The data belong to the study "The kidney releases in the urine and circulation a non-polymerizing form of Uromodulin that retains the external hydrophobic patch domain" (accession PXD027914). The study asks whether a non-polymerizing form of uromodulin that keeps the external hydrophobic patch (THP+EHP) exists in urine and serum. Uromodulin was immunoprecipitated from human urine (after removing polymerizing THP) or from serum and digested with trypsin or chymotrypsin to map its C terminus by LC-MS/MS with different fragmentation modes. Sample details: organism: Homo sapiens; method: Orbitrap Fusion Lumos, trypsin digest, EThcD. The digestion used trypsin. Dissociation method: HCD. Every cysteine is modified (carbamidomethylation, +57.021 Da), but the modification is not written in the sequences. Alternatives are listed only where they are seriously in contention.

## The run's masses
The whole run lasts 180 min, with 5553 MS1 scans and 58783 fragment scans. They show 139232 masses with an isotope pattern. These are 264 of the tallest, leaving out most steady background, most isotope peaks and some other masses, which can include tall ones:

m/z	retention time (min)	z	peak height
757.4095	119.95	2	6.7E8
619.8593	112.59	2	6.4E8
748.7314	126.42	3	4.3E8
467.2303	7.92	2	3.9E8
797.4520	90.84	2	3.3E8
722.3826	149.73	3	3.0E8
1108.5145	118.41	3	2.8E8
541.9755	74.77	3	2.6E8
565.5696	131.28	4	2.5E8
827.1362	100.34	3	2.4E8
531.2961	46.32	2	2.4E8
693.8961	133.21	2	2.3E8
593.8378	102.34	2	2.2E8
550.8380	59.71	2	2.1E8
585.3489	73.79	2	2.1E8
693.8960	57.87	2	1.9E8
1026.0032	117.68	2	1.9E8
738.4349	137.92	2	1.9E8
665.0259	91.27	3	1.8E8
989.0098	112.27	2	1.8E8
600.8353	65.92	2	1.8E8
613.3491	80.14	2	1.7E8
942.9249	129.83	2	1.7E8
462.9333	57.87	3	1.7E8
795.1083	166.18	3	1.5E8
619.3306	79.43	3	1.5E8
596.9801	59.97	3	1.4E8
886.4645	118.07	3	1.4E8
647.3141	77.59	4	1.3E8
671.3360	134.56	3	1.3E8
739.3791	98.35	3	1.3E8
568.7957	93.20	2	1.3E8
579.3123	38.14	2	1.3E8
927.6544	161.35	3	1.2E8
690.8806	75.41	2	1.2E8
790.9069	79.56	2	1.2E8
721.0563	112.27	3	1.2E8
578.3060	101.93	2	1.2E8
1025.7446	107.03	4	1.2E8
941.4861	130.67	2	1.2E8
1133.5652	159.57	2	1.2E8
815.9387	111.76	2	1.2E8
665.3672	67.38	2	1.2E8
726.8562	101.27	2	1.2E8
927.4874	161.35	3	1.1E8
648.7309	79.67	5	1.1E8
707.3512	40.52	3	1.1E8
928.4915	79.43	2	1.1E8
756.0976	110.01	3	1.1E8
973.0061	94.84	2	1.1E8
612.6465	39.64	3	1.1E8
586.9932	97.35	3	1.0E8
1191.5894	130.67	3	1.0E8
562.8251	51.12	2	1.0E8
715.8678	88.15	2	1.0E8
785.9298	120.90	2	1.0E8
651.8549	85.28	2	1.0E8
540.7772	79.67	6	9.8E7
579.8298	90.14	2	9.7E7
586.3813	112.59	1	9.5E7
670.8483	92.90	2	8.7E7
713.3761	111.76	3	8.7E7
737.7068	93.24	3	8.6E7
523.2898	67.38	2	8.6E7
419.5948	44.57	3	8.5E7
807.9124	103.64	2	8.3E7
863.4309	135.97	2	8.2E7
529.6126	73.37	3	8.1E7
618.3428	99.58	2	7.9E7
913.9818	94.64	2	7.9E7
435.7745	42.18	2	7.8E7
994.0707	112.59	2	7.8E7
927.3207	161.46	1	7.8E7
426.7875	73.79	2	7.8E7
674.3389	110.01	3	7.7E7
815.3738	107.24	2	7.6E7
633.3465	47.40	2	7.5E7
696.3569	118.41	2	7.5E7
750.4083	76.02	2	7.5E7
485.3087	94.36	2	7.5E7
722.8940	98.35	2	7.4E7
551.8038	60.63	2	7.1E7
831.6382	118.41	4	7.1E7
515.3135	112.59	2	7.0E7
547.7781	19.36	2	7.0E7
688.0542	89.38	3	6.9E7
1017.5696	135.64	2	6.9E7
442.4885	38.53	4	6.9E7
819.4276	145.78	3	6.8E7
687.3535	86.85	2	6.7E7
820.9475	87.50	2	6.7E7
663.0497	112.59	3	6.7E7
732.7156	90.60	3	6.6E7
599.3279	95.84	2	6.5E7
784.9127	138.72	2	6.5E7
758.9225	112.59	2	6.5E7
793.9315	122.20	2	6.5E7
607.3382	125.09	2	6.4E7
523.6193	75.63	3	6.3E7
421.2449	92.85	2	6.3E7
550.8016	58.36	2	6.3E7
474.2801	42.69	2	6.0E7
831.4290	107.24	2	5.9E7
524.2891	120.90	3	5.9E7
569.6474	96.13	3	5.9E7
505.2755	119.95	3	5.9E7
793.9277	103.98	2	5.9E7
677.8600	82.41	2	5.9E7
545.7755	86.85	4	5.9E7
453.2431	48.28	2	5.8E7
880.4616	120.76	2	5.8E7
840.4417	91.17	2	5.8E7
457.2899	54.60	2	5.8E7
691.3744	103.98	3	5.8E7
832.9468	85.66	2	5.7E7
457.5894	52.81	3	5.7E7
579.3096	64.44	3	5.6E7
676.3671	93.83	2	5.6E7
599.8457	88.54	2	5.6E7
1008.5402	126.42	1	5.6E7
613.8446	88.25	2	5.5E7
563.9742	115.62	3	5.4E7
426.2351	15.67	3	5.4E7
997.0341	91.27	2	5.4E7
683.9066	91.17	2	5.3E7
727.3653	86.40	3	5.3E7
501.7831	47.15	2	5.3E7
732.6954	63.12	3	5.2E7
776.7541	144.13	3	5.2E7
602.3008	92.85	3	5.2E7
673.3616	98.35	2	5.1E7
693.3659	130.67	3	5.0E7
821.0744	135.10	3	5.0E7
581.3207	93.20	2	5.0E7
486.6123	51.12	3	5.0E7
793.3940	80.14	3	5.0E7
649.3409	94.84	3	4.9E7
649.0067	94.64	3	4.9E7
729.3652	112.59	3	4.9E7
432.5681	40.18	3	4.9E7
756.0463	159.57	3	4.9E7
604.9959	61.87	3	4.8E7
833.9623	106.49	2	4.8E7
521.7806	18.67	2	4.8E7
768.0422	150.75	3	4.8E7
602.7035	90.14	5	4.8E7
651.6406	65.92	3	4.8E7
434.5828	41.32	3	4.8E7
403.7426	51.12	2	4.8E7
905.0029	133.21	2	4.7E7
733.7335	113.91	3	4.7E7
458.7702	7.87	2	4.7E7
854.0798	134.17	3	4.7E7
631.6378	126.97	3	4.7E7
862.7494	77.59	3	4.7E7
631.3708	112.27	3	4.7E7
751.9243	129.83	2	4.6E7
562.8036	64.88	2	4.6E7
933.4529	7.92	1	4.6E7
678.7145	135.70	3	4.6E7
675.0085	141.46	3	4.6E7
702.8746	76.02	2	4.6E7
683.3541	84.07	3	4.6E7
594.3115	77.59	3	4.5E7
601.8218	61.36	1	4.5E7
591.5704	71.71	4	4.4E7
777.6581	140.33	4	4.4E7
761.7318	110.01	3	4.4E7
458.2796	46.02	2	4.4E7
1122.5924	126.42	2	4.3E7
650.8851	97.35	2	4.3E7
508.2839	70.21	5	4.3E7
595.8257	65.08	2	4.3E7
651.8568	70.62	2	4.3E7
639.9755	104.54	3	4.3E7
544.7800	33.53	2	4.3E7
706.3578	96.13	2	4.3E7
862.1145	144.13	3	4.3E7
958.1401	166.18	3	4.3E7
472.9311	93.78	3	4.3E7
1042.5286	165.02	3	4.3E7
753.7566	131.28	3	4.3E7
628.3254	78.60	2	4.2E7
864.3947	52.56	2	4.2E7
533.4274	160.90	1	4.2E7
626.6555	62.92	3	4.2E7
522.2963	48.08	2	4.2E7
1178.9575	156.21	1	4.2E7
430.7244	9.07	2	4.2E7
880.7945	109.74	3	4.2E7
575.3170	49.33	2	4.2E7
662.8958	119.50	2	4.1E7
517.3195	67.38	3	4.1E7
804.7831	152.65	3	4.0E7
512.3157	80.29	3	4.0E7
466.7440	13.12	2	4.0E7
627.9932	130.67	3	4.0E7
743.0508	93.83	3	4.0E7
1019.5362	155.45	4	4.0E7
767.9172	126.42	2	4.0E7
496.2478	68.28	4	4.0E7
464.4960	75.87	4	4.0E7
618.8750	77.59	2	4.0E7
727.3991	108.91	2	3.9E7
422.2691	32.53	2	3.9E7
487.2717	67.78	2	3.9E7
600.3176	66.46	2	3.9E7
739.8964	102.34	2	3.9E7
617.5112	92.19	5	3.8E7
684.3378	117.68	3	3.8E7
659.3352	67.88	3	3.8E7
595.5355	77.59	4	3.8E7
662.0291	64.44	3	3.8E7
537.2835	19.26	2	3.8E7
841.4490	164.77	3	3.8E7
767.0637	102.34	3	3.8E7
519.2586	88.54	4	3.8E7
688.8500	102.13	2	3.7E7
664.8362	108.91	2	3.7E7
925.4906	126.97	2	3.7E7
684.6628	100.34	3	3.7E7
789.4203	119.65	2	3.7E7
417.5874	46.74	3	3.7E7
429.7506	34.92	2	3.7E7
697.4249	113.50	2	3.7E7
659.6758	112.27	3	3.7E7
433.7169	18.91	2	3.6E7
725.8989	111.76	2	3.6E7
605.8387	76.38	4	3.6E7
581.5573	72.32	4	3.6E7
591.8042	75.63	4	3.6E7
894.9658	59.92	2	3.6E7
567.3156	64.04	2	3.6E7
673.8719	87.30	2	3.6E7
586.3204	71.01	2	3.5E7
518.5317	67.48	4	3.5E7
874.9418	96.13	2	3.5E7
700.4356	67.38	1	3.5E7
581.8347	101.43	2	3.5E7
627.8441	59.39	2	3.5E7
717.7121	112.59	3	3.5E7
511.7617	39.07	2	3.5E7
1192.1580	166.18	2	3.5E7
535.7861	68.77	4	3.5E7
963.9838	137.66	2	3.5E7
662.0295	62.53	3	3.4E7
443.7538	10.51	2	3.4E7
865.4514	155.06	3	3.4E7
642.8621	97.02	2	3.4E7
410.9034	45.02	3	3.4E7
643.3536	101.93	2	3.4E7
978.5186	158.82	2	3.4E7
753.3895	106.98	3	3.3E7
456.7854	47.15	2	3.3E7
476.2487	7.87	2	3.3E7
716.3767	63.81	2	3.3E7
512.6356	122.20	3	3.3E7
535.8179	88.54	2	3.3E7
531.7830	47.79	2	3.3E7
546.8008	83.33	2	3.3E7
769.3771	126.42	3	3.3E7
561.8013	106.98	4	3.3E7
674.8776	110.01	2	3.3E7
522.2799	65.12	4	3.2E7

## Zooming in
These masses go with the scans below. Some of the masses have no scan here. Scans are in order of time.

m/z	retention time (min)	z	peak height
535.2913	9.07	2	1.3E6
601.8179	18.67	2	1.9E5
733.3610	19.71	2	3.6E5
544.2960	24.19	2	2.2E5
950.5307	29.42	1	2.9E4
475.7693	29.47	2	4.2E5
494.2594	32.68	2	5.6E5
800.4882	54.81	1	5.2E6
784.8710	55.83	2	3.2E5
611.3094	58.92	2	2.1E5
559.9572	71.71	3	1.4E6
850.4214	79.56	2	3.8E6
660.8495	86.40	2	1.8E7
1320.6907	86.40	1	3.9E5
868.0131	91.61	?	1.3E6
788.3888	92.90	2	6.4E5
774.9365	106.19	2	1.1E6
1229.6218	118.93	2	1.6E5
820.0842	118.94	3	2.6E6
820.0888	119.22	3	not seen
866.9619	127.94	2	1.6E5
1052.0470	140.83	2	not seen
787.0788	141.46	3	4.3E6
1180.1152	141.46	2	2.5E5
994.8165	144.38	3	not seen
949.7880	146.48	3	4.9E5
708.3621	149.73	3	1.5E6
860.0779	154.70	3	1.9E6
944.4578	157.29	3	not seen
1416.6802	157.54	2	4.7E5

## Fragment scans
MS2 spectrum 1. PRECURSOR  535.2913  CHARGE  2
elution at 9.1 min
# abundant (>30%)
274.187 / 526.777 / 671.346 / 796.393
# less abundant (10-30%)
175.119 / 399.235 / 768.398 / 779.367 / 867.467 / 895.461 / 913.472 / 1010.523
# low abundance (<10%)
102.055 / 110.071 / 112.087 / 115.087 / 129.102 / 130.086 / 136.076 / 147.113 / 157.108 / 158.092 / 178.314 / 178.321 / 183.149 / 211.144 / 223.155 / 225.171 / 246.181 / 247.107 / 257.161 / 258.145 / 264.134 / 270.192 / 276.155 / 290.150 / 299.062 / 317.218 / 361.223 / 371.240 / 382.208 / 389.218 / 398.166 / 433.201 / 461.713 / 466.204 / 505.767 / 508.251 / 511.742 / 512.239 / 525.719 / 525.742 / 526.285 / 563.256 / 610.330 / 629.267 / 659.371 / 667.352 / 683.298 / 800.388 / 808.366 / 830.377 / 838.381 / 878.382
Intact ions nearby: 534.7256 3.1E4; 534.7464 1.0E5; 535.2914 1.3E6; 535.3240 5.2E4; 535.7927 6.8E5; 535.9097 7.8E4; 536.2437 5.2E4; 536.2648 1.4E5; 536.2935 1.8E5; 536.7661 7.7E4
Labelled peaks: y(1) 175.119 | y(2) 274.187 | y(6) 671.346 | y(7) 800.388 | y(8) 913.472 | b(2) 270.192 | b(3) 399.235 | b(5) 610.330 | b(6) 667.352 | b(7) 796.393 | b(8) 895.461 | y(1)-H2O 157.108 | y(1)-NH3 158.092 | y(2)-NH3 257.161 | b(3)-NH3 382.208 | b(7)-NH3 779.367 | a(3) 371.240 | a(7) 768.398 | a(8) 867.467 | parent-H2O²⁺ 526.285 | parent-NH3²⁺ 526.777 | int EPNG 398.166 | immonium E 102.055 | immonium R-NH3 112.087
Candidates: {"RLEPNGEVR": 0.99}

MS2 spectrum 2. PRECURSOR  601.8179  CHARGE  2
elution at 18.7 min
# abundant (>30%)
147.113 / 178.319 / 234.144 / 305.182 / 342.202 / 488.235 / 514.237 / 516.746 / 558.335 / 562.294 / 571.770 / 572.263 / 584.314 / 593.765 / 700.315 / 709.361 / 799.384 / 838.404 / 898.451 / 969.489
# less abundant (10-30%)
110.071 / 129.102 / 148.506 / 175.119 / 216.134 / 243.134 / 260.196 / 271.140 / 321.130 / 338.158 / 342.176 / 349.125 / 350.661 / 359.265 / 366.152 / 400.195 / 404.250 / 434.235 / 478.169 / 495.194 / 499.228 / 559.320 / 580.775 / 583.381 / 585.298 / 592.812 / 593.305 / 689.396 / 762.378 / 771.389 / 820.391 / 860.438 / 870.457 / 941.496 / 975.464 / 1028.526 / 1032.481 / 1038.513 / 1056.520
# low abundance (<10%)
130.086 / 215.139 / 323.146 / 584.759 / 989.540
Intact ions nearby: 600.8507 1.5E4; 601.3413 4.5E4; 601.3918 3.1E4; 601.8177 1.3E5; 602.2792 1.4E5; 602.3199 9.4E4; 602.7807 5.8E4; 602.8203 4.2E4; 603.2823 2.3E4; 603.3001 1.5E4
Labelled peaks: y(1) 147.113 | y(2) 234.144 | y(3) 305.182 | y(4) 404.250 | y(6) 689.396 | b(4) 514.237 | b(5) 700.315 | b(5)²⁺ 350.661 | b(6) 799.384 | b(6)²⁺ 400.195 | b(7) 898.451 | b(8) 969.489 | b(9) 1056.520 | y(1)-H2O 129.102 | y(1)-NH3 130.086 | y(2)-H2O 216.134 | b(9)-H2O 1038.513 | a(6) 771.389 | a(7) 870.457 | a(8) 941.496 | a(9) 1028.526 | parent-H2O²⁺ 592.812 | parent-NH3²⁺ 593.305
Candidates: {"NRQDWVVASK": 0.99}

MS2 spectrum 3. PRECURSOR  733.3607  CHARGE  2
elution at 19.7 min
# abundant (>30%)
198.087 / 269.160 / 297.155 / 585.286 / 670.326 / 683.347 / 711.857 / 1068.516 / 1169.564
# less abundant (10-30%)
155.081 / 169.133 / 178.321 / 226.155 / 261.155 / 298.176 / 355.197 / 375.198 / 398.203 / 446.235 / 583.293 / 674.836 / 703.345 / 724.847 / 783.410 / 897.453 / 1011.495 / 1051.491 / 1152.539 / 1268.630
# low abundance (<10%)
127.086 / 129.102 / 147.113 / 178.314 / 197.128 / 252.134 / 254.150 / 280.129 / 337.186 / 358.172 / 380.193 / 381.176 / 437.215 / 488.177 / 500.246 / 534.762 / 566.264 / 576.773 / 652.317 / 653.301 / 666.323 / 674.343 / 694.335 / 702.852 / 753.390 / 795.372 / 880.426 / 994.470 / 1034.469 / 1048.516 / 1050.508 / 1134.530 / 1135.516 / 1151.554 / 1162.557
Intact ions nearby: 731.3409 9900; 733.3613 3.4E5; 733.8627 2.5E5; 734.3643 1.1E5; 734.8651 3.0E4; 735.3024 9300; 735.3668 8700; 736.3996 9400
Labelled peaks: y(1) 147.113 | y(2) 261.155 | y(3) 375.198 | y(4) 446.235 | y(5) 583.293 | y(6) 670.326 | y(7) 783.410 | y(8) 897.453 | y(9) 1011.495 | y(10) 1068.516 | y(10)²⁺ 534.762 | y(11) 1169.564 | y(11)²⁺ 585.286 | y(12) 1268.630 | y(13)²⁺ 683.347 | b(2) 198.087 | b(3) 297.155 | b(4) 398.203 | y(1)-H2O 129.102 | y(3)-NH3 358.172 | y(5)-NH3 566.264 | y(6)-H2O 652.317 | y(6)-NH3 653.301 | y(8)-NH3 880.426 | y(9)-NH3 994.470 | y(10)-H2O 1050.508 | y(10)-NH3 1051.491 | y(11)-H2O 1151.554 | y(11)-NH3 1152.539 | y(11)-NH3²⁺ 576.773 | y(13)-H2O²⁺ 674.343 | y(13)-NH3²⁺ 674.836 | b(4)-H2O 380.193 | b(5)-H2O 437.215 | a(3) 269.160 | parent-NH3²⁺ 724.847 | int PV-CO 169.133 | int PV 197.128 | int PVT 298.176 | int PVTG 355.197
Candidates: {"[Carbamyl]-GPVTGNNISHANNK": 0.85, "anything else": 0.15}

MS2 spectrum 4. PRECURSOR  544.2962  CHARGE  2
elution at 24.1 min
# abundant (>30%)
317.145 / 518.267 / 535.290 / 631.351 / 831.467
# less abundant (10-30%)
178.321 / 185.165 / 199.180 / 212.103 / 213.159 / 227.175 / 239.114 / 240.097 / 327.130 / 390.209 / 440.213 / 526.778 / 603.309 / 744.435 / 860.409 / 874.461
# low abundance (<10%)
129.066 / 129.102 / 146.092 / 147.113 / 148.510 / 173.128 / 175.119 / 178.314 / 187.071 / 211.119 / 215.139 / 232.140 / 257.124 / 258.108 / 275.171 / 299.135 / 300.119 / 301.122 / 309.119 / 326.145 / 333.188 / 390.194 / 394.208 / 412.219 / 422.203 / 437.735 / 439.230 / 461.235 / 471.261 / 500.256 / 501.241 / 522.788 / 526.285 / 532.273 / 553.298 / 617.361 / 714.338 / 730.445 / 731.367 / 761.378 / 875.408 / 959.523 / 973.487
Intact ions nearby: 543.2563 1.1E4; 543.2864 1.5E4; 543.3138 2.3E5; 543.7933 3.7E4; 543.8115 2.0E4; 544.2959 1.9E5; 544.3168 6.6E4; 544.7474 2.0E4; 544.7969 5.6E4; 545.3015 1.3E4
Labelled peaks: y(1) 175.119 | y(2) 232.140 | y(3) 333.188 | y(4) 390.209 | y(5) 518.267 | y(6) 631.351 | y(7) 744.435 | y(8) 831.467 | y(9) 959.523 | b(2) 257.124 | y(5)-H2O 500.256 | y(5)-NH3 501.241 | y(9)-H2O²⁺ 471.261 | b(2)-H2O 239.114 | b(2)-NH3 240.097 | b(3)-H2O 326.145 | b(3)-NH3 327.130 | b(4)-H2O 439.230 | b(4)-NH3 440.213 | b(5)-NH3 553.298 | parent-H2O²⁺ 535.290
Candidates: {"QQSLLQGTGR": 0.99}
Probable co-eluting peptide: LLEQAAADGAK [z=2] - y(1) 147.113 | b(2) 227.175 | y(3) 275.171 | y(5) 461.235 | y(6) 532.273 | y(7) 603.309 | y(8) 731.367 | y(9) 860.409 | y(10) 973.487

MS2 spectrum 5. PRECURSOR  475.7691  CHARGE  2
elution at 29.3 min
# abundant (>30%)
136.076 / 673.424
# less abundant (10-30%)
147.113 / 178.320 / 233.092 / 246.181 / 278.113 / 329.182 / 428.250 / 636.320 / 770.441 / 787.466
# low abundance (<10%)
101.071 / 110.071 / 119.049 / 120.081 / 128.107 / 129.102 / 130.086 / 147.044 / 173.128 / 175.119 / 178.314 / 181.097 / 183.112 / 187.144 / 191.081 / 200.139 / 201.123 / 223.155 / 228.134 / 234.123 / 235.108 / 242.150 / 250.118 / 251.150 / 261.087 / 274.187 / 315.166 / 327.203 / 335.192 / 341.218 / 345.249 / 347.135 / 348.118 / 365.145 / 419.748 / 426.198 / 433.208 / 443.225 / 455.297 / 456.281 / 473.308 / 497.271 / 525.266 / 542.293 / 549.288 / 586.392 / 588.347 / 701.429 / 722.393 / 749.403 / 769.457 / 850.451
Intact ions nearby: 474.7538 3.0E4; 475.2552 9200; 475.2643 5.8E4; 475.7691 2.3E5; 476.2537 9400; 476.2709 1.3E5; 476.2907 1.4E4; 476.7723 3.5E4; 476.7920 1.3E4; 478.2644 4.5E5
Labelled peaks: y(1) 147.113 | y(2) 246.181 | y(3) 345.249 | y(4) 473.308 | y(5) 586.392 | y(6) 673.424 | y(7) 787.466 | b(2) 278.113 | b(3) 365.145 | y(1)-H2O 129.102 | y(1)-NH3 130.086 | y(4)-H2O 455.297 | y(4)-NH3 456.281 | y(7)-H2O 769.457 | y(7)-NH3 770.441 | b(2)-NH3 261.087 | b(3)-H2O 347.135 | b(3)-NH3 348.118 | a(2) 250.118 | int SL-CO 173.128 | int SL-H2O 183.112 | int QV-CO 200.139 | int SL 201.123 | int QV 228.134 | int LQ 242.150 | int NSL 315.166 | int QVV 327.203 | int SLQ 329.182 | int LQV 341.218 | int SLQV 428.250 | int NSLQ 443.225 | immonium Q 101.071 | immonium Y 136.076
Candidates: {"YNSLQVVK": 0.99}

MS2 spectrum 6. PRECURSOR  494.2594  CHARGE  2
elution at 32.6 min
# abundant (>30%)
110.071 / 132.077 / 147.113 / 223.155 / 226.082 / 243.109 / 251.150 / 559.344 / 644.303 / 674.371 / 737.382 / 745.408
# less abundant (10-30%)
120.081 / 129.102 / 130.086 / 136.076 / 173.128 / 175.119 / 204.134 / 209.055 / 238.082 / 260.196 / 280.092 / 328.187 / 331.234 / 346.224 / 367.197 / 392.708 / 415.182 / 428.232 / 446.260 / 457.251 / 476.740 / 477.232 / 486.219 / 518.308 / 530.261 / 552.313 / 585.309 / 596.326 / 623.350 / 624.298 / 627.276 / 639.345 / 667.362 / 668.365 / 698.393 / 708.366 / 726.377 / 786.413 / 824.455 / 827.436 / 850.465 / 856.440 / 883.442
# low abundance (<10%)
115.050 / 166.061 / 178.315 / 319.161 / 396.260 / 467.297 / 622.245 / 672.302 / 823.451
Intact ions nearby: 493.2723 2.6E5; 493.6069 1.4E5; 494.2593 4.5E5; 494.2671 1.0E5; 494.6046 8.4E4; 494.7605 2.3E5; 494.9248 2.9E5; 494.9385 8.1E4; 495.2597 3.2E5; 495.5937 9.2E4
Labelled peaks: y(1) 147.113 | y(2) 260.196 | y(3) 331.234 | y(4) 446.260 | y(5) 559.344 | y(6) 674.371 | y(7) 745.408 | b(2) 243.109 | y(1)-H2O 129.102 | y(1)-NH3 130.086 | y(8)-NH3 856.440 | y(8)-H2O²⁺ 428.232 | b(2)-NH3 226.082 | int ADLD 415.182
Candidates: {"NQADLDALK": 0.70, "NQADIDALK": 0.30}
Mass alone cannot separate the I and L versions.
Probable co-eluting peptide: HLLFSADGK [z=2] - y(2) 204.134 | b(2) 251.150 | y(3) 319.161 | y(5) 477.232 | y(6) 624.298 | y(7) 737.382 | y(8) 850.465

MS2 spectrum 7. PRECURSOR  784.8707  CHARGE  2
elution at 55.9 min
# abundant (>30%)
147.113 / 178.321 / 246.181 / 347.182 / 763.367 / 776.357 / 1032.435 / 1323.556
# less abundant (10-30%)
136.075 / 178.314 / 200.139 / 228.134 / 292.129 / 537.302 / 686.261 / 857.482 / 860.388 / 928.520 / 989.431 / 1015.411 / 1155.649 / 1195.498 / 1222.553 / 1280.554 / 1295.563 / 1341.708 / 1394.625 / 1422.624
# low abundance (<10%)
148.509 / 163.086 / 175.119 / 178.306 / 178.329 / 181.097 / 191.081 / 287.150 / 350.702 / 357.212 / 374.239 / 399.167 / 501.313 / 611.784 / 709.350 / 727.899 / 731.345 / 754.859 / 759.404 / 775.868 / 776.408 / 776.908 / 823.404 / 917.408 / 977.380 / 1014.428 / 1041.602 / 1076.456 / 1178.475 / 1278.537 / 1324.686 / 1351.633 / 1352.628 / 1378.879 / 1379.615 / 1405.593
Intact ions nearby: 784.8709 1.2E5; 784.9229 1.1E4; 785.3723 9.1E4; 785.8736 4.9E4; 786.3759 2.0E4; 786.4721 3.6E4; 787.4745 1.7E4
Labelled peaks: y(1) 147.113 | y(2) 246.181 | y(3) 374.239 | y(4) 537.302 | y(6) 709.350 | y(11) 1222.553 | y(11)²⁺ 611.784 | b(1) 191.081 | b(2) 347.182 | b(6) 731.345 | b(7) 860.388 | b(8) 917.408 | b(9) 1032.435 | b(10) 1195.498 | b(11) 1323.556 | b(12) 1422.624 | y(3)-NH3 357.212 | b(9)-H2O 1014.428 | b(9)-NH3 1015.411 | b(10)-NH3 1178.475 | b(12)-NH3 1405.593 | a(1) 163.086 | a(11) 1295.563 | a(12) 1394.625 | parent-H2O²⁺ 775.868 | parent-NH3²⁺ 776.357 | int QV-CO 200.139 | int QV 228.134 | int YQ 292.129 | immonium Y 136.075
Candidates: {"[Carbamyl]-FRPGTEEGDYQVK": 0.75, "anything else": 0.25}

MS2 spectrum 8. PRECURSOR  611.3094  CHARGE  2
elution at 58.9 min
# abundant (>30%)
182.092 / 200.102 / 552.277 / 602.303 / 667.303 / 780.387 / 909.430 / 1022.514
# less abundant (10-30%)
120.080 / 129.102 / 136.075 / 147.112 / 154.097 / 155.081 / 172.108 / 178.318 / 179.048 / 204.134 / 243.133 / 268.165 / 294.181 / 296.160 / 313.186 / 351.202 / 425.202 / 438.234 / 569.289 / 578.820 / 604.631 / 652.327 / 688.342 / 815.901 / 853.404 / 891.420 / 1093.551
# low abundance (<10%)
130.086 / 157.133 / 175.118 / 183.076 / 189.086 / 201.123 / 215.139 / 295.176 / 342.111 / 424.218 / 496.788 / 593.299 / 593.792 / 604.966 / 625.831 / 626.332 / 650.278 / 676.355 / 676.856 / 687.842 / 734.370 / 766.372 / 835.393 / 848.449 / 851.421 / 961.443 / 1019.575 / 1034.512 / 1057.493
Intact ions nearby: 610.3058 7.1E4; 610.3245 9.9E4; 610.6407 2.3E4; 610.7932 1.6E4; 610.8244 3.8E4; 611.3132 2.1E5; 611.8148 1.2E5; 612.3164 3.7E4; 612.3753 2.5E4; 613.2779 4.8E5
Labelled peaks: y(1) 147.112 | y(2) 204.134 | y(3) 351.202 | y(4) 438.234 | y(5) 552.277 | y(6) 667.303 | y(7) 780.387 | y(8) 909.430 | y(9) 1022.514 | y(10) 1093.551 | b(2) 200.102 | b(3) 313.186 | y(1)-H2O 129.102 | y(1)-NH3 130.086 | y(6)-NH3 650.278 | y(8)-H2O 891.420 | b(2)-H2O 182.092 | b(2)-NH3 183.076 | b(3)-H2O 295.176 | b(3)-NH3 296.160 | b(4)-H2O 424.218 | b(4)-NH3 425.202 | b(6)-H2O 652.327 | b(7)-H2O 766.372 | b(8)-H2O 853.404 | b(10)-H2O 1057.493 | a(2) 172.108 | parent-H2O²⁺ 602.303 | int IE-CO 215.139 | int IE 243.133 | immonium F 120.080
Candidates: {"QAIELDNSFGK": 0.99}

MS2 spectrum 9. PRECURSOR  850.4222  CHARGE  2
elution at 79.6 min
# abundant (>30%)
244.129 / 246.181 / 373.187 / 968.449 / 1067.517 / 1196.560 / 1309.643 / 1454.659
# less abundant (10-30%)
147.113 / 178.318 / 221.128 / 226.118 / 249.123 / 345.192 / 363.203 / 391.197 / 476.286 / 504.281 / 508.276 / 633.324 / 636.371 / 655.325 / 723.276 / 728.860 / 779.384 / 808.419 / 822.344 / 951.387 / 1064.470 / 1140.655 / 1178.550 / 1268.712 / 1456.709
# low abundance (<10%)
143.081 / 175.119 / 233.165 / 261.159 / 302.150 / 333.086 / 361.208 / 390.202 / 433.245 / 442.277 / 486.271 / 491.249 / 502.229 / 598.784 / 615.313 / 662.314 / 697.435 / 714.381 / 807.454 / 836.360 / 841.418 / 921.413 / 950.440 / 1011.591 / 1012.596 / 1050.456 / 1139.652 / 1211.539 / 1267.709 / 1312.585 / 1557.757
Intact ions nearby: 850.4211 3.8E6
Labelled peaks: y(1) 147.113 | y(2) 246.181 | y(3) 361.208 | y(4) 508.276 | y(5) 636.371 | y(7) 808.419 | y(8) 968.449 | y(9) 1067.517 | y(10) 1196.560 | y(10)²⁺ 598.784 | y(11) 1309.643 | y(11)²⁺ 655.325 | y(12) 1456.709 | y(12)²⁺ 728.860 | y(13) 1557.757 | y(13)²⁺ 779.384 | b(2) 143.081 | b(3) 244.129 | b(4) 391.197 | b(5) 504.281 | b(6) 633.324 | b(10) 1064.470 | b(13) 1454.659 | y(4)-NH3 491.249 | y(8)-H2O 950.440 | y(10)-H2O 1178.550 | b(3)-H2O 226.118 | b(4)-H2O 373.187 | b(5)-H2O 486.271 | b(6)-H2O 615.313 | b(7)-H2O 714.381 | a(4) 363.203 | a(5) 476.286 | parent-H2O²⁺ 841.418 | int TF-CO 221.128 | int FI-CO 233.165 | int TF 249.123 | int FI 261.159 | int CGD 333.086 | int FIE 390.202 | int ATFI 433.245 | int IEVC 502.229
Candidates: {"AATFIEVCGDKFDVK": 0.99}
Probable co-eluting peptide: TESIGAGASQVAALPAVR [z=2] - y(1) 175.119 | y(4) 442.277 | y(7) 697.435 | y(10) 1011.591 | y(12) 1139.652 | y(14) 1267.709

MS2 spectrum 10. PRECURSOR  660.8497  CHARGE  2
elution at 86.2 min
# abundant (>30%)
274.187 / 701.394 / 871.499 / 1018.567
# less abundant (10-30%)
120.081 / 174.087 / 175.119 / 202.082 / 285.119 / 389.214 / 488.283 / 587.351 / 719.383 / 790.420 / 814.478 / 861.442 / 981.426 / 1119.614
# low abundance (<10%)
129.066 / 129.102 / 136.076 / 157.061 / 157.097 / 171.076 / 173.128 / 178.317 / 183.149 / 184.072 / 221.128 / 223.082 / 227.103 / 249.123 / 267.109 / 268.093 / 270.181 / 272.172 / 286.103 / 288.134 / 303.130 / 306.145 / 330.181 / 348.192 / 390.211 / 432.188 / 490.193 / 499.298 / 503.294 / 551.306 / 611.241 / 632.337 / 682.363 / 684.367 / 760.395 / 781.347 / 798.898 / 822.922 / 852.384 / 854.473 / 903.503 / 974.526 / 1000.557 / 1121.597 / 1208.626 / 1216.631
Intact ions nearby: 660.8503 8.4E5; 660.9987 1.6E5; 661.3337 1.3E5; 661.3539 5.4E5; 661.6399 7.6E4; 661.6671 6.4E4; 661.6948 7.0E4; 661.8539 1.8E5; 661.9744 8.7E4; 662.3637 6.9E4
Labelled peaks: y(1) 175.119 | y(2) 274.187 | y(3) 389.214 | y(4) 488.283 | y(5) 587.351 | y(6) 701.394 | y(7) 814.478 | y(8) 871.499 | y(9) 1018.567 | y(10) 1119.614 | b(2) 202.082 | b(3) 303.130 | y(6)-NH3 684.367 | y(8)-NH3 854.473 | y(9)-H2O 1000.557 | y(10)-H2O²⁺ 551.306 | b(2)-H2O 184.072 | b(3)-H2O 285.119 | b(3)-NH3 286.103 | b(4)-H2O 432.188 | b(5)-NH3 490.193 | a(2) 174.087 | int TF-CO 221.128 | int TF 249.123 | int TFG-H2O 288.134 | int TFG 306.145 | immonium F 120.081
Candidates: {"NSTFGLNVVDVR": 0.99}
Probable co-eluting peptide: ADEAHSIGAEPLAGYLNPR [z=3] - y(2) 272.172 | y(4) 499.298 | b(6) 611.241 | y(6) 719.383 | b(8) 781.347 | y(7) 790.420 | b(9) 852.384 | y(8) 903.503 | b(10) 981.426

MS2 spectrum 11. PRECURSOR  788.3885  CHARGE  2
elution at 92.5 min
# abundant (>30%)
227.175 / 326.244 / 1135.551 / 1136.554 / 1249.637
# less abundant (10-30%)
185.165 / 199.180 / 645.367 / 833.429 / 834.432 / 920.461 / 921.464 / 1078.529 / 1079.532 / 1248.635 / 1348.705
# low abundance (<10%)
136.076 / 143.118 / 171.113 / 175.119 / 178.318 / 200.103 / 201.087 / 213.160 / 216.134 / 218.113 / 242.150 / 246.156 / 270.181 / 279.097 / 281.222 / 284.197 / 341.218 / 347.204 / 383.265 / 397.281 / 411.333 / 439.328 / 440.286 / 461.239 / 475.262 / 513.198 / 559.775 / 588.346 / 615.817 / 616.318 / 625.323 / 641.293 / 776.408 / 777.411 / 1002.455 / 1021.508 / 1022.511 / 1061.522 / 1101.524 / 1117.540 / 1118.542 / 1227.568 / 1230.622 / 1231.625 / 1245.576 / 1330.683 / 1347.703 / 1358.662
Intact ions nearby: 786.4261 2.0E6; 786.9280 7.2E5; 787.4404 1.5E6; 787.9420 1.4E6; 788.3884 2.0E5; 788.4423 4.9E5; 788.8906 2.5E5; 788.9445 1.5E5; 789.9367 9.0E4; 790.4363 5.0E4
Labelled peaks: y(2) 218.113 | b(2) 279.097 | b(4) 513.198 | b(5) 641.293 | b(8) 1002.455 | b(9) 1101.524 | b(11) 1245.576 | b(12) 1358.662 | y(2)-H2O 200.103 | y(2)-NH3 201.087 | b(11)-H2O 1227.568 | immonium Y 136.076
Candidates: {"YDFSKPYTVSGIQA": 0.90}

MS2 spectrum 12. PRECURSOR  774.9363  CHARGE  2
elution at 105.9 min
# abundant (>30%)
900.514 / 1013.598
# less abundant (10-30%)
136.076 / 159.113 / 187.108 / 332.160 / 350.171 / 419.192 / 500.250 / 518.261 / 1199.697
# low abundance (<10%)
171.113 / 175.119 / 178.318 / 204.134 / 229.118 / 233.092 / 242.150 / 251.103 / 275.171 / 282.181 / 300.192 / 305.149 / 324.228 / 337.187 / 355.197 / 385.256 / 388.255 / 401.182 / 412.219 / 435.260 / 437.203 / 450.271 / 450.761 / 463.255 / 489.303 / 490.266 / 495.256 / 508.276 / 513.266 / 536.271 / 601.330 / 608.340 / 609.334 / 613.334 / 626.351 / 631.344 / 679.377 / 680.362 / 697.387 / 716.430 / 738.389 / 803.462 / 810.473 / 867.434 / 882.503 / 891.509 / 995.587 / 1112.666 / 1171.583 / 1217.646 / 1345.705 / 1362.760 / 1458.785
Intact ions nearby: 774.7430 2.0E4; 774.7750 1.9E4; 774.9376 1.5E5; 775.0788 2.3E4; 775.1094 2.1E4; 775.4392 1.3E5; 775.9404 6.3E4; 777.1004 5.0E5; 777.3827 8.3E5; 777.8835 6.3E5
Labelled peaks: y(2) 204.134 | y(3) 275.171 | y(4) 388.255 | y(5) 489.303 | y(7) 716.430 | y(8) 803.462 | y(9) 900.514 | y(9)²⁺ 450.761 | y(10) 1013.598 | y(11) 1112.666 | y(12) 1199.697 | y(13) 1362.760 | b(2) 187.108 | b(3) 350.171 | b(4) 437.203 | b(5) 536.271 | y(9)-H2O 882.503 | y(10)-H2O 995.587 | b(3)-H2O 332.160 | b(4)-H2O 419.192 | b(5)-H2O 518.261 | b(6)-H2O 631.344 | a(2) 159.113 | a(5) 508.276 | int YS-H2O 233.092 | int LAG 242.150 | int YS 251.103 | int SVL-H2O 282.181 | int SVL 300.192 | int LPSN 412.219 | int YSVL 463.255 | int PSNLT 513.266 | int PSNLTL 626.351 | immonium Y 136.076
Candidates: {"SVYSVLPSNLTLAGK": 0.99}

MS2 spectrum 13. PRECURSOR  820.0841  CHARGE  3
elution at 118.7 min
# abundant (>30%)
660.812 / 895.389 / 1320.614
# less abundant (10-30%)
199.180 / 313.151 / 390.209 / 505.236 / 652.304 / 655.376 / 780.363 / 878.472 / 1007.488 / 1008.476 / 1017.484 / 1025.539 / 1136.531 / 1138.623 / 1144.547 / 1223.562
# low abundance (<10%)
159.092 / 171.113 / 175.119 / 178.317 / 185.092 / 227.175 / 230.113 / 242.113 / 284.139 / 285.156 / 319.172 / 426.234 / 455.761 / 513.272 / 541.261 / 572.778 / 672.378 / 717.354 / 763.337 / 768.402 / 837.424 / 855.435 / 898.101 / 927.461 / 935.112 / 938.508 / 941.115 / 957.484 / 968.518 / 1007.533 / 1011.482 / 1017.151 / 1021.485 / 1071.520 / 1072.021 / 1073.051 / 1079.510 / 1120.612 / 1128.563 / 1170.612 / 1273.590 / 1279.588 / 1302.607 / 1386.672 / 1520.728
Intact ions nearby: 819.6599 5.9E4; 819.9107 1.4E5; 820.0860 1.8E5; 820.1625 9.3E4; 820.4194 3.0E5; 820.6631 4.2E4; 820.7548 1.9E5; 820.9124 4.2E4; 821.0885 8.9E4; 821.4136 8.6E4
Labelled peaks: y(1) 175.119 | y(3) 319.172 | y(4) 390.209 | y(5) 505.236 | y(6) 652.304 | y(7) 780.363 | y(8) 895.389 | y(9) 1008.476 | y(10) 1079.510 | y(11) 1136.531 | y(12) 1223.562 | y(13) 1320.614 | y(13)²⁺ 660.812 | y(14)²⁺ 717.354 | y(15) 1520.728 | b(2) 171.113 | b(6) 655.376 | b(8) 938.508 | b(9) 1025.539 | b(9)²⁺ 513.272 | b(10) 1138.623 | y(7)-NH3 763.337 | y(13)-H2O 1302.607 | b(9)-H2O 1007.533 | b(10)-H2O 1120.612 | int PS 185.092 | int PSG 242.113 | int PW 284.139 | int PSGA 313.151 | int PSGAL 426.234 | int PSGALD 541.261 | immonium W 159.092
Candidates: {"AVLKDQPWSLPSGALDQFDASGR": 0.99}

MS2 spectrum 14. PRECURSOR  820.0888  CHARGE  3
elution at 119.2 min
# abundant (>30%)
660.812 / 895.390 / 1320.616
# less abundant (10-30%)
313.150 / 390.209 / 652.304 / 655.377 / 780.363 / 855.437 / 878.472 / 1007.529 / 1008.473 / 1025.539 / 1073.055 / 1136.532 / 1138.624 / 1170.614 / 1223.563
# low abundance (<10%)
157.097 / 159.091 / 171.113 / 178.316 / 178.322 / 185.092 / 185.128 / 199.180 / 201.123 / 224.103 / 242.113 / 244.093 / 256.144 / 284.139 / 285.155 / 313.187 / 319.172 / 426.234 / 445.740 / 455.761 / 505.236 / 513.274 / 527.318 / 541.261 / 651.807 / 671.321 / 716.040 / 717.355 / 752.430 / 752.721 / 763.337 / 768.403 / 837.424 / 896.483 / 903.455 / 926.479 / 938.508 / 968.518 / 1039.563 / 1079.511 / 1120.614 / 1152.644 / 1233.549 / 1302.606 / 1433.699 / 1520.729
Same precursor as scan 13 and at about the same time. Shared peaks include scan 13's y(9), y(10), y(11), y(12), y(13), y(13)²⁺, y(14)²⁺ and y(15).
Labelled peaks: y(3) 319.172 | y(4) 390.209 | y(5) 505.236 | y(6) 652.304 | y(7) 780.363 | y(8) 895.390 | y(9) 1008.473 | y(10) 1079.511 | y(11) 1136.532 | y(12) 1223.563 | y(13) 1320.616 | y(13)²⁺ 660.812 | y(14) 1433.699 | y(14)²⁺ 717.355 | y(15) 1520.729 | b(2) 171.113 | b(5) 527.318 | b(6) 655.377 | b(7) 752.430 | b(8) 938.508 | b(9) 1025.539 | b(9)²⁺ 513.274 | b(10) 1138.624 | y(7)-NH3 763.337 | y(13)-H2O 1302.606 | y(13)-H2O²⁺ 651.807 | b(9)-H2O 1007.529 | b(10)-H2O 1120.614 | int PS-CO 157.097 | int PS 185.092 | int AL 185.128 | int SL 201.123 | int PSG-H2O 224.103 | int PSG 242.113 | int DQ 244.093 | int PW-CO 256.144 | int PW 284.139 | int PSGA 313.150 | int PSGAL 426.234 | int PSGALD 541.261 | immonium W 159.091
Candidates: {"AVLKDQPWSLPSGALDQFDASGR": 0.90}

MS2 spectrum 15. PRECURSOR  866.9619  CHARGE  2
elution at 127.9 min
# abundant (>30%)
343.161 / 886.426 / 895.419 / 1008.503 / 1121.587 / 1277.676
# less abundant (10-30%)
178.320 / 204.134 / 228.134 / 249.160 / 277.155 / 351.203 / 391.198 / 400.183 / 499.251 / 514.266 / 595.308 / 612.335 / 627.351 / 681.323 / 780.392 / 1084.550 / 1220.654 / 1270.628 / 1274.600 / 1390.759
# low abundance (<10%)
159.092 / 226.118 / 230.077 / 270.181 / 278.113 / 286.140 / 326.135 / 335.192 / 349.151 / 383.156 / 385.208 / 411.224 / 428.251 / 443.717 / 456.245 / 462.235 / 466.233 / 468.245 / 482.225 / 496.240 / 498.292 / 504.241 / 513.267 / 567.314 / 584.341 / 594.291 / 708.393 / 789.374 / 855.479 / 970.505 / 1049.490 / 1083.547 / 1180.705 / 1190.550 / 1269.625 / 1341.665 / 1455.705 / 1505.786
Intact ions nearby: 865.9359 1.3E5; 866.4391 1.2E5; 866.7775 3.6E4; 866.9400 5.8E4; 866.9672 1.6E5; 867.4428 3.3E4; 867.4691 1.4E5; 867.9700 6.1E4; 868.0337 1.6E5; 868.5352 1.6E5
Labelled peaks: y(3) 335.192 | y(4) 466.233 | y(5) 594.291 | y(6) 681.323 | y(7) 780.392 | y(8) 895.419 | y(9) 1008.503 | y(10) 1121.587 | y(11) 1220.654 | y(12) 1277.676 | y(13) 1390.759 | y(14) 1505.786 | b(2) 228.134 | b(3) 343.161 | b(4) 456.245 | b(5) 513.267 | b(6) 612.335 | b(3)-NH3 326.135 | b(5)-NH3 496.240 | b(6)-NH3 595.308 | b(7)-NH3 708.393 | a(4) 428.251 | a(6) 584.341 | int ND 230.077 | int LGV 270.181 | int DLG 286.140 | int DLGV 385.208 | int NDLG 400.183
Candidates: {"LNDLGVIIDVSQMSTK": 0.99}
Probable co-eluting peptide: LYNAWNDNILYFGK [z=2] - y(2) 204.134 | b(2) 277.155 | y(3) 351.203 | b(3) 391.198 | b(4) 462.235 | y(4) 514.266 | y(5) 627.351 | y(9) 1083.547 | y(10) 1269.625

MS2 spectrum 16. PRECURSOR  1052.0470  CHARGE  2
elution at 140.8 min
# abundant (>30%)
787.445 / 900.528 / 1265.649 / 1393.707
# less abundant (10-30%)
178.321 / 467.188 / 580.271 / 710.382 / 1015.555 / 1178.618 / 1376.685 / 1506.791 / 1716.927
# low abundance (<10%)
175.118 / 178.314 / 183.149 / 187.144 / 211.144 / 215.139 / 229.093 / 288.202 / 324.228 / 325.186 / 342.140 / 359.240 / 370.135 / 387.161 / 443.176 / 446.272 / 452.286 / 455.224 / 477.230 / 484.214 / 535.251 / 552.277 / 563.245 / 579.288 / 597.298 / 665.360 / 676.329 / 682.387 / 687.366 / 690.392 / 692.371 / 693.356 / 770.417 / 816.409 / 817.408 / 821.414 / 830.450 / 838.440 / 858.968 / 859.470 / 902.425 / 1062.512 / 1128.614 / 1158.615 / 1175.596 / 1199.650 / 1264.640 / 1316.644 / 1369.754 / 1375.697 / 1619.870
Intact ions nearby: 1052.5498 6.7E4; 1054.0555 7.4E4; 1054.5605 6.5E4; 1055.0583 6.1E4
Labelled peaks: y(1) 175.118 | y(2) 288.202 | y(3) 359.240 | y(4) 446.272 | y(6) 690.392 | y(7) 787.445 | y(8) 900.528 | y(9) 1015.555 | y(10) 1178.618 | y(11) 1265.649 | y(12) 1393.707 | y(13) 1506.791 | y(14) 1619.870 | y(15) 1716.927 | y(15)²⁺ 858.968 | b(4) 387.161 | b(5) 484.214 | b(6) 597.298 | b(7) 710.382 | b(8) 838.440 | b(12) 1316.644 | y(7)-NH3 770.417 | y(12)-H2O 1375.697 | y(12)-NH3 1376.685 | b(4)-NH3 370.135 | b(5)-NH3 467.188 | b(6)-H2O 579.288 | b(6)-NH3 580.271 | b(7)-H2O 692.371 | b(7)-NH3 693.356 | b(8)-NH3 821.414 | a(7) 682.387 | int PL-CO 183.149 | int PL 211.144 | int NN 229.093 | int PLL 324.228 | int NPL 325.186 | int PLLQ 452.286 | y(15)²⁺ iso1 859.470
Candidates: {"SANNPLLQSYDLPPFSAIR": 0.99}

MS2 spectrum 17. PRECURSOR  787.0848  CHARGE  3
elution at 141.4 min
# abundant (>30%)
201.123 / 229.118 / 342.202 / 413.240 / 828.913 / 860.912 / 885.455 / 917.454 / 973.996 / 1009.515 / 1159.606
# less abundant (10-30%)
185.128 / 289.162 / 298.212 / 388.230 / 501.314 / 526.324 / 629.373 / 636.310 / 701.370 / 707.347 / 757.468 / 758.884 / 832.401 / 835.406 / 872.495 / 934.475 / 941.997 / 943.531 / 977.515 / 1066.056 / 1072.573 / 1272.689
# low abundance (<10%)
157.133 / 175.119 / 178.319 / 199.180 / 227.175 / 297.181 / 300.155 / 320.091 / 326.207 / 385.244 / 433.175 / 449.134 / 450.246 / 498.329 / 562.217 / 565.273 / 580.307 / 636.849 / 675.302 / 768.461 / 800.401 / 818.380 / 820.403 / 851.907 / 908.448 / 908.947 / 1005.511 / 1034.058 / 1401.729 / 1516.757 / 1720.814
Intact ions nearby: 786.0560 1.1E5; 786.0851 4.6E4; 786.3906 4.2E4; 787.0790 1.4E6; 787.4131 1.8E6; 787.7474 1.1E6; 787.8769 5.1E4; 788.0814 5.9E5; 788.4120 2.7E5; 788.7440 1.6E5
Labelled peaks: y(1) 175.119 | y(4) 450.246 | y(5) 565.273 | y(6) 636.310 | y(7) 707.347 | y(8) 835.406 | y(9) 934.475 | y(10) 1005.511 | b(2) 227.175 | b(8) 768.461 | y(8)-NH3 818.380 | y(9)-NH3 917.454 | a(2) 199.180
Candidates: {"ILGAVNTVLAGDETAVQAADAFGR": 0.90}
Probable co-eluting peptide: DIIAILGM[Oxidation]DELSEADKQLVNR [z=3] - b(2) 229.118 | y(2) 289.162 | b(3) 342.202 | y(3) 388.230 | b(4) 413.240 | y(4) 501.314 | b(5) 526.324 | y(5) 629.373 | y(6) 757.468 | y(7) 872.495 | y(8) 943.531 | y(9) 1072.573 | y(10) 1159.606 | y(11) 1272.689 | y(12) 1401.729 | y(13) 1516.757 | y(15) 1720.814

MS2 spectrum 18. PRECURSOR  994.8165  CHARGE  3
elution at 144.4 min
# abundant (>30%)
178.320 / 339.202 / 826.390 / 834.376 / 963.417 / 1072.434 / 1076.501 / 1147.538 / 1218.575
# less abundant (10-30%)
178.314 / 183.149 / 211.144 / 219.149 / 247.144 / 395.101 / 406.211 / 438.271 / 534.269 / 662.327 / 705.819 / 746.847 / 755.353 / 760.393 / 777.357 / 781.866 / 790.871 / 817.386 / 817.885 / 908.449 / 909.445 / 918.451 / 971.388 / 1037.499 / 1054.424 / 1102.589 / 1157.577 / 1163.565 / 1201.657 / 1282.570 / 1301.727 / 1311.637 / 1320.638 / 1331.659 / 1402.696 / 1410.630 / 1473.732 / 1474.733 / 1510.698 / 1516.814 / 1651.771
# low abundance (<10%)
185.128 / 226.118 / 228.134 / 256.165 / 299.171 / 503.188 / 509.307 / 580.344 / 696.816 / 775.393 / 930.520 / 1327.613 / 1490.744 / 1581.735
Labelled peaks: y(3) 406.211 | y(4) 534.269 | y(5) 662.327 | y(6) 777.357 | y(7) 834.376 | y(8) 963.417 | y(9) 1076.501 | y(10) 1147.538 | y(11) 1218.575 | y(12) 1331.659 | y(13) 1402.696 | y(14) 1473.732 | b(4) 503.188 | b(8) 971.388 | b(9) 1072.434 | b(11) 1282.570 | b(12) 1410.630 | b(12)²⁺ 705.819 | b(13)²⁺ 755.353 | b(14)²⁺ 790.871 | b(15) 1651.771 | b(15)²⁺ 826.390 | b(17)²⁺ 918.451 | b(9)-H2O 1054.424 | b(12)-H2O²⁺ 696.816 | b(14)-H2O²⁺ 781.866 | b(15)-H2O²⁺ 817.386 | b(17)-H2O²⁺ 909.445 | int PL-CO 183.149 | int AI 185.128 | int PL 211.144 | int QV 228.134 | int AAI 256.165 | int QVA 299.171 | int PLQ 339.202 | int PLQV 438.271 | int PLQVA 509.307 | int PLQVAA 580.344 | b(15)-H2O²⁺ iso1 817.885 | y(14) iso1 1474.733
Candidates: {"SYHDYGTFTPLQVAAIAALEGDQQCVK": 0.99}
Probable co-eluting peptide: DIASLGIYPAVDPLDSTSR [z=2] - y(7) 775.393 | y(11) 1157.577 | y(12) 1320.638 | y(14) 1490.744

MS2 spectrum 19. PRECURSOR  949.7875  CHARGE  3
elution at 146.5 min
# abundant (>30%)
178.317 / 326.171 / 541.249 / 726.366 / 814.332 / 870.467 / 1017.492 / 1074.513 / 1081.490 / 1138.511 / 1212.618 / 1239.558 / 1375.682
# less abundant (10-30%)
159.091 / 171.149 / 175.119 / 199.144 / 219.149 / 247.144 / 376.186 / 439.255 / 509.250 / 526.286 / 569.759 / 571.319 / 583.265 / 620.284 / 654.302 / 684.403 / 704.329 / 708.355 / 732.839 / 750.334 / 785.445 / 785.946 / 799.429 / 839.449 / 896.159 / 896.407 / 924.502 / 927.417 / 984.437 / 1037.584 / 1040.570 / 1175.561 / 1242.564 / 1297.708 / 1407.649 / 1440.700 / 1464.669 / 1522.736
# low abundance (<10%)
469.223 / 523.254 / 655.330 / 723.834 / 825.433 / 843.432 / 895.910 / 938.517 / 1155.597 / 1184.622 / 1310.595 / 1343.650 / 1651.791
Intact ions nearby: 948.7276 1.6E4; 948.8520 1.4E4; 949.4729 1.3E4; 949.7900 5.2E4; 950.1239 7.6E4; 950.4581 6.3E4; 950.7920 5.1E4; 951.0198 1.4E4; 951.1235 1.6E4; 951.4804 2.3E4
Labelled peaks: y(1) 175.119 | y(3) 469.223 | y(4) 583.265 | y(5) 654.302 | y(6) 814.332 | y(7) 927.417 | y(8) 984.437 | y(9) 1081.490 | y(9)²⁺ 541.249 | y(10) 1138.511 | y(10)²⁺ 569.759 | y(11) 1239.558 | y(11)²⁺ 620.284 | y(12) 1310.595 | y(13) 1407.649 | y(13)²⁺ 704.329 | y(14) 1464.669 | y(14)²⁺ 732.839 | b(9) 924.502 | b(10) 1037.584 | b(14) 1440.700 | y(6)-CH4SO 750.334 | y(9)-CH4SO 1017.492 | y(9)-CH4SO²⁺ 509.250 | y(10)-CH4SO 1074.513 | y(11)-CH4SO 1175.561 | y(13)-CH4SO 1343.650 | y(14)-H2O²⁺ 723.834 | int PLD 326.171 | int IPLD 439.255 | int PLDLS 526.286
Candidates: {"VIPLDLSDALGCEGPATGPGLCANFM[Oxidation]R": 0.99}

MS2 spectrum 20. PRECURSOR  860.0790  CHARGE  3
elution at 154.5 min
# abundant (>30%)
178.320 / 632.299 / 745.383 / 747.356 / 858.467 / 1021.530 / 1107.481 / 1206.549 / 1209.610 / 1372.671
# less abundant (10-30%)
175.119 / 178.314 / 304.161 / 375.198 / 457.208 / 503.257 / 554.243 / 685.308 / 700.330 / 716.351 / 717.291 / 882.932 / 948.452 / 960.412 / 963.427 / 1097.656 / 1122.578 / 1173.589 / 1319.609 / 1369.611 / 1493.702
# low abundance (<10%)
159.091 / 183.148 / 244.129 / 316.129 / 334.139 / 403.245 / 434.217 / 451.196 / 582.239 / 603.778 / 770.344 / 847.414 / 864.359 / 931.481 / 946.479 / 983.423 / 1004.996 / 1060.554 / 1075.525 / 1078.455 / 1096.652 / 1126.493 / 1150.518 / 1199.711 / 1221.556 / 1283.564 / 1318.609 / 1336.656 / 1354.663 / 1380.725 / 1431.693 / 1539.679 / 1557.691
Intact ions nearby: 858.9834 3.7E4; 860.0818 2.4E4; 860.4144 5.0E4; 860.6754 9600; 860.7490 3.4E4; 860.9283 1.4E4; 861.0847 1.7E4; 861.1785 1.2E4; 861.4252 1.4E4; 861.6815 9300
Labelled peaks: y(1) 175.119 | y(2) 304.161 | y(3) 375.198 | y(4) 503.257 | y(5) 632.299 | y(6) 745.383 | y(7) 858.467 | y(8) 1021.530 | y(9) 1122.578 | y(10) 1209.610 | y(11) 1372.671 | b(2) 244.129 | b(6) 700.330 | b(8) 960.412 | b(9) 1107.481 | b(9)²⁺ 554.243 | b(10) 1206.549 | b(10)²⁺ 603.778 | b(11) 1369.611 | b(11)²⁺ 685.308 | b(13) 1557.691 | y(11)-H2O 1354.663 | b(13)-H2O 1539.679 | b(13)-H2O²⁺ 770.344 | int DPPF 457.208 | int PPFDME 717.291
Candidates: {"KDPPFDMEFVYSTYLLEQAER": 0.99}

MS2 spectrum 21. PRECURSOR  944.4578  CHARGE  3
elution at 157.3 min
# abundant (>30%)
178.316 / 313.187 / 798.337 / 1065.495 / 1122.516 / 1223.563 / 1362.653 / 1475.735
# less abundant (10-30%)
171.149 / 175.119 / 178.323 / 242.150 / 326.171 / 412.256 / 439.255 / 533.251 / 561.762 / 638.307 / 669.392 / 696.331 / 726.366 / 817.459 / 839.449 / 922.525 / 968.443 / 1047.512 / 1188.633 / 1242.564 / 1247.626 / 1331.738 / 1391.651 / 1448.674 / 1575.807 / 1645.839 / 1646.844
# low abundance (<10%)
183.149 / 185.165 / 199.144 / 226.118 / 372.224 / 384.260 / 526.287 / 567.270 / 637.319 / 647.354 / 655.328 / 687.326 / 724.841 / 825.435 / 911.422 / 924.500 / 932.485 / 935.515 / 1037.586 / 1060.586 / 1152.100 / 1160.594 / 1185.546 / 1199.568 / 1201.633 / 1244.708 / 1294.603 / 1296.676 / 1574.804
Compared with scan 19, the neutral mass is about 15.99 Da lighter. Recurring here: that scan's b(9), b(10) and y(1). Moved by the same mass: scan 19's y(4) to 567.270, y(5) to 638.307, y(6) to 798.337, y(7) to 911.422, y(8) to 968.443.
Labelled peaks: y(1) 175.119 | y(4) 567.270 | y(5) 638.307 | y(6) 798.337 | y(7) 911.422 | y(8) 968.443 | y(9) 1065.495 | y(9)²⁺ 533.251 | y(10) 1122.516 | y(10)²⁺ 561.762 | y(11) 1223.563 | y(12) 1294.603 | y(13) 1391.651 | y(13)²⁺ 696.331 | y(14) 1448.674 | y(14)²⁺ 724.841 | b(9) 924.500 | b(10) 1037.586 | y(13)-H2O²⁺ 687.326 | a(2) 185.165 | int GPA 226.118 | int ALG 242.150 | int PLD 326.171 | int IPLD 439.255 | int PLDLS 526.287
Candidates: {"VIPLDLSDALGCEGPATGPGLCANFMR": 0.99}

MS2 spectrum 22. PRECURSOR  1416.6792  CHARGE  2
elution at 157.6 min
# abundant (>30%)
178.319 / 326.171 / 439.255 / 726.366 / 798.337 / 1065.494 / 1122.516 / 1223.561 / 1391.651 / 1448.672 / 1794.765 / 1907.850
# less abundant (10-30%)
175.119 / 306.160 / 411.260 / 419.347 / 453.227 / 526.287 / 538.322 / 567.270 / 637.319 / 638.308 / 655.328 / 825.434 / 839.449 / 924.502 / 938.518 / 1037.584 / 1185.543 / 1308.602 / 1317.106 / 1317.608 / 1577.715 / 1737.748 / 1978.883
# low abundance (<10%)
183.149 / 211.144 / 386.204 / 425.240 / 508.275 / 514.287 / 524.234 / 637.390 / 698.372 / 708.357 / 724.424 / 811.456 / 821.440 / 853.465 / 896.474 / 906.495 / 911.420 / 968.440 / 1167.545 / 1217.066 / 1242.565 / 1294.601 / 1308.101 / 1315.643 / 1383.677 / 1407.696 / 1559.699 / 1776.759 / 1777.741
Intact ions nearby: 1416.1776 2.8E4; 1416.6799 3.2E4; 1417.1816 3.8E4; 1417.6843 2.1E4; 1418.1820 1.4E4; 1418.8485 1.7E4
Labelled peaks: y(1) 175.119 | y(2) 306.160 | y(3) 453.227 | y(4) 567.270 | y(5) 638.308 | y(6) 798.337 | y(7) 911.420 | y(8) 968.440 | y(9) 1065.494 | y(10) 1122.516 | y(11) 1223.561 | y(12) 1294.601 | y(13) 1391.651 | y(14) 1448.672 | y(15) 1577.715 | y(16) 1737.748 | y(17) 1794.765 | y(18) 1907.850 | y(19) 1978.883 | b(5) 538.322 | b(8) 853.465 | b(9) 924.502 | b(10) 1037.584 | b(13) 1383.677 | y(15)-H2O 1559.699 | y(17)-H2O 1776.759 | y(17)-NH3 1777.741 | b(9)-H2O 906.495 | int IP-CO 183.149 | int IP 211.144 | int PLD 326.171 | int IPLD 439.255 | int PLDLS 526.287
Candidates: {"VIPLDLSDALGCEGPATGPGLCANFMR picked at isotope +1": 0.99}

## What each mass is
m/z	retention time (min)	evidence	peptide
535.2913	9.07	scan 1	RLEPNGEVR
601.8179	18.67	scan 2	NRQDWVVASK
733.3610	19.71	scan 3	[Carbamyl]-GPVTGNNISHANNK
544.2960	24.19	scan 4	QQSLLQGTGR
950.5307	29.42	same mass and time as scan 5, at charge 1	YNSLQVVK
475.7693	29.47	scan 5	YNSLQVVK
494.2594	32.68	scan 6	NQADLDALK (I or L uncertain)
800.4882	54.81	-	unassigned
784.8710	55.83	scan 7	[Carbamyl]-FRPGTEEGDYQVK (uncertain)
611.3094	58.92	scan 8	QAIELDNSFGK
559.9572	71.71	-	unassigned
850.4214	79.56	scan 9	AATFIEVCGDKFDVK
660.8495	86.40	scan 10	NSTFGLNVVDVR
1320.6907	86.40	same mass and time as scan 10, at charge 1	NSTFGLNVVDVR
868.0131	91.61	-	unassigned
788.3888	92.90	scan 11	YDFSKPYTVSGIQA
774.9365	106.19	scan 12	SVYSVLPSNLTLAGK
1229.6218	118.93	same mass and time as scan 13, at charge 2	AVLKDQPWSLPSGALDQFDASGR
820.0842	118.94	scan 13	AVLKDQPWSLPSGALDQFDASGR
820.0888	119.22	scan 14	AVLKDQPWSLPSGALDQFDASGR
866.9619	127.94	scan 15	LNDLGVIIDVSQMSTK
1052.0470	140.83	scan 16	SANNPLLQSYDLPPFSAIR
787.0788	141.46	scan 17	ILGAVNTVLAGDETAVQAADAFGR
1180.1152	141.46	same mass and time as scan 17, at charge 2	ILGAVNTVLAGDETAVQAADAFGR
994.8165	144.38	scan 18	SYHDYGTFTPLQVAAIAALEGDQQCVK
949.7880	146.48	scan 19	VIPLDLSDALGCEGPATGPGLCANFM[Oxidation]R
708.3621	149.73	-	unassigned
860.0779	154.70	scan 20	KDPPFDMEFVYSTYLLEQAER
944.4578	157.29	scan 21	VIPLDLSDALGCEGPATGPGLCANFMR
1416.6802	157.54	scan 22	VIPLDLSDALGCEGPATGPGLCANFMR picked at isotope +1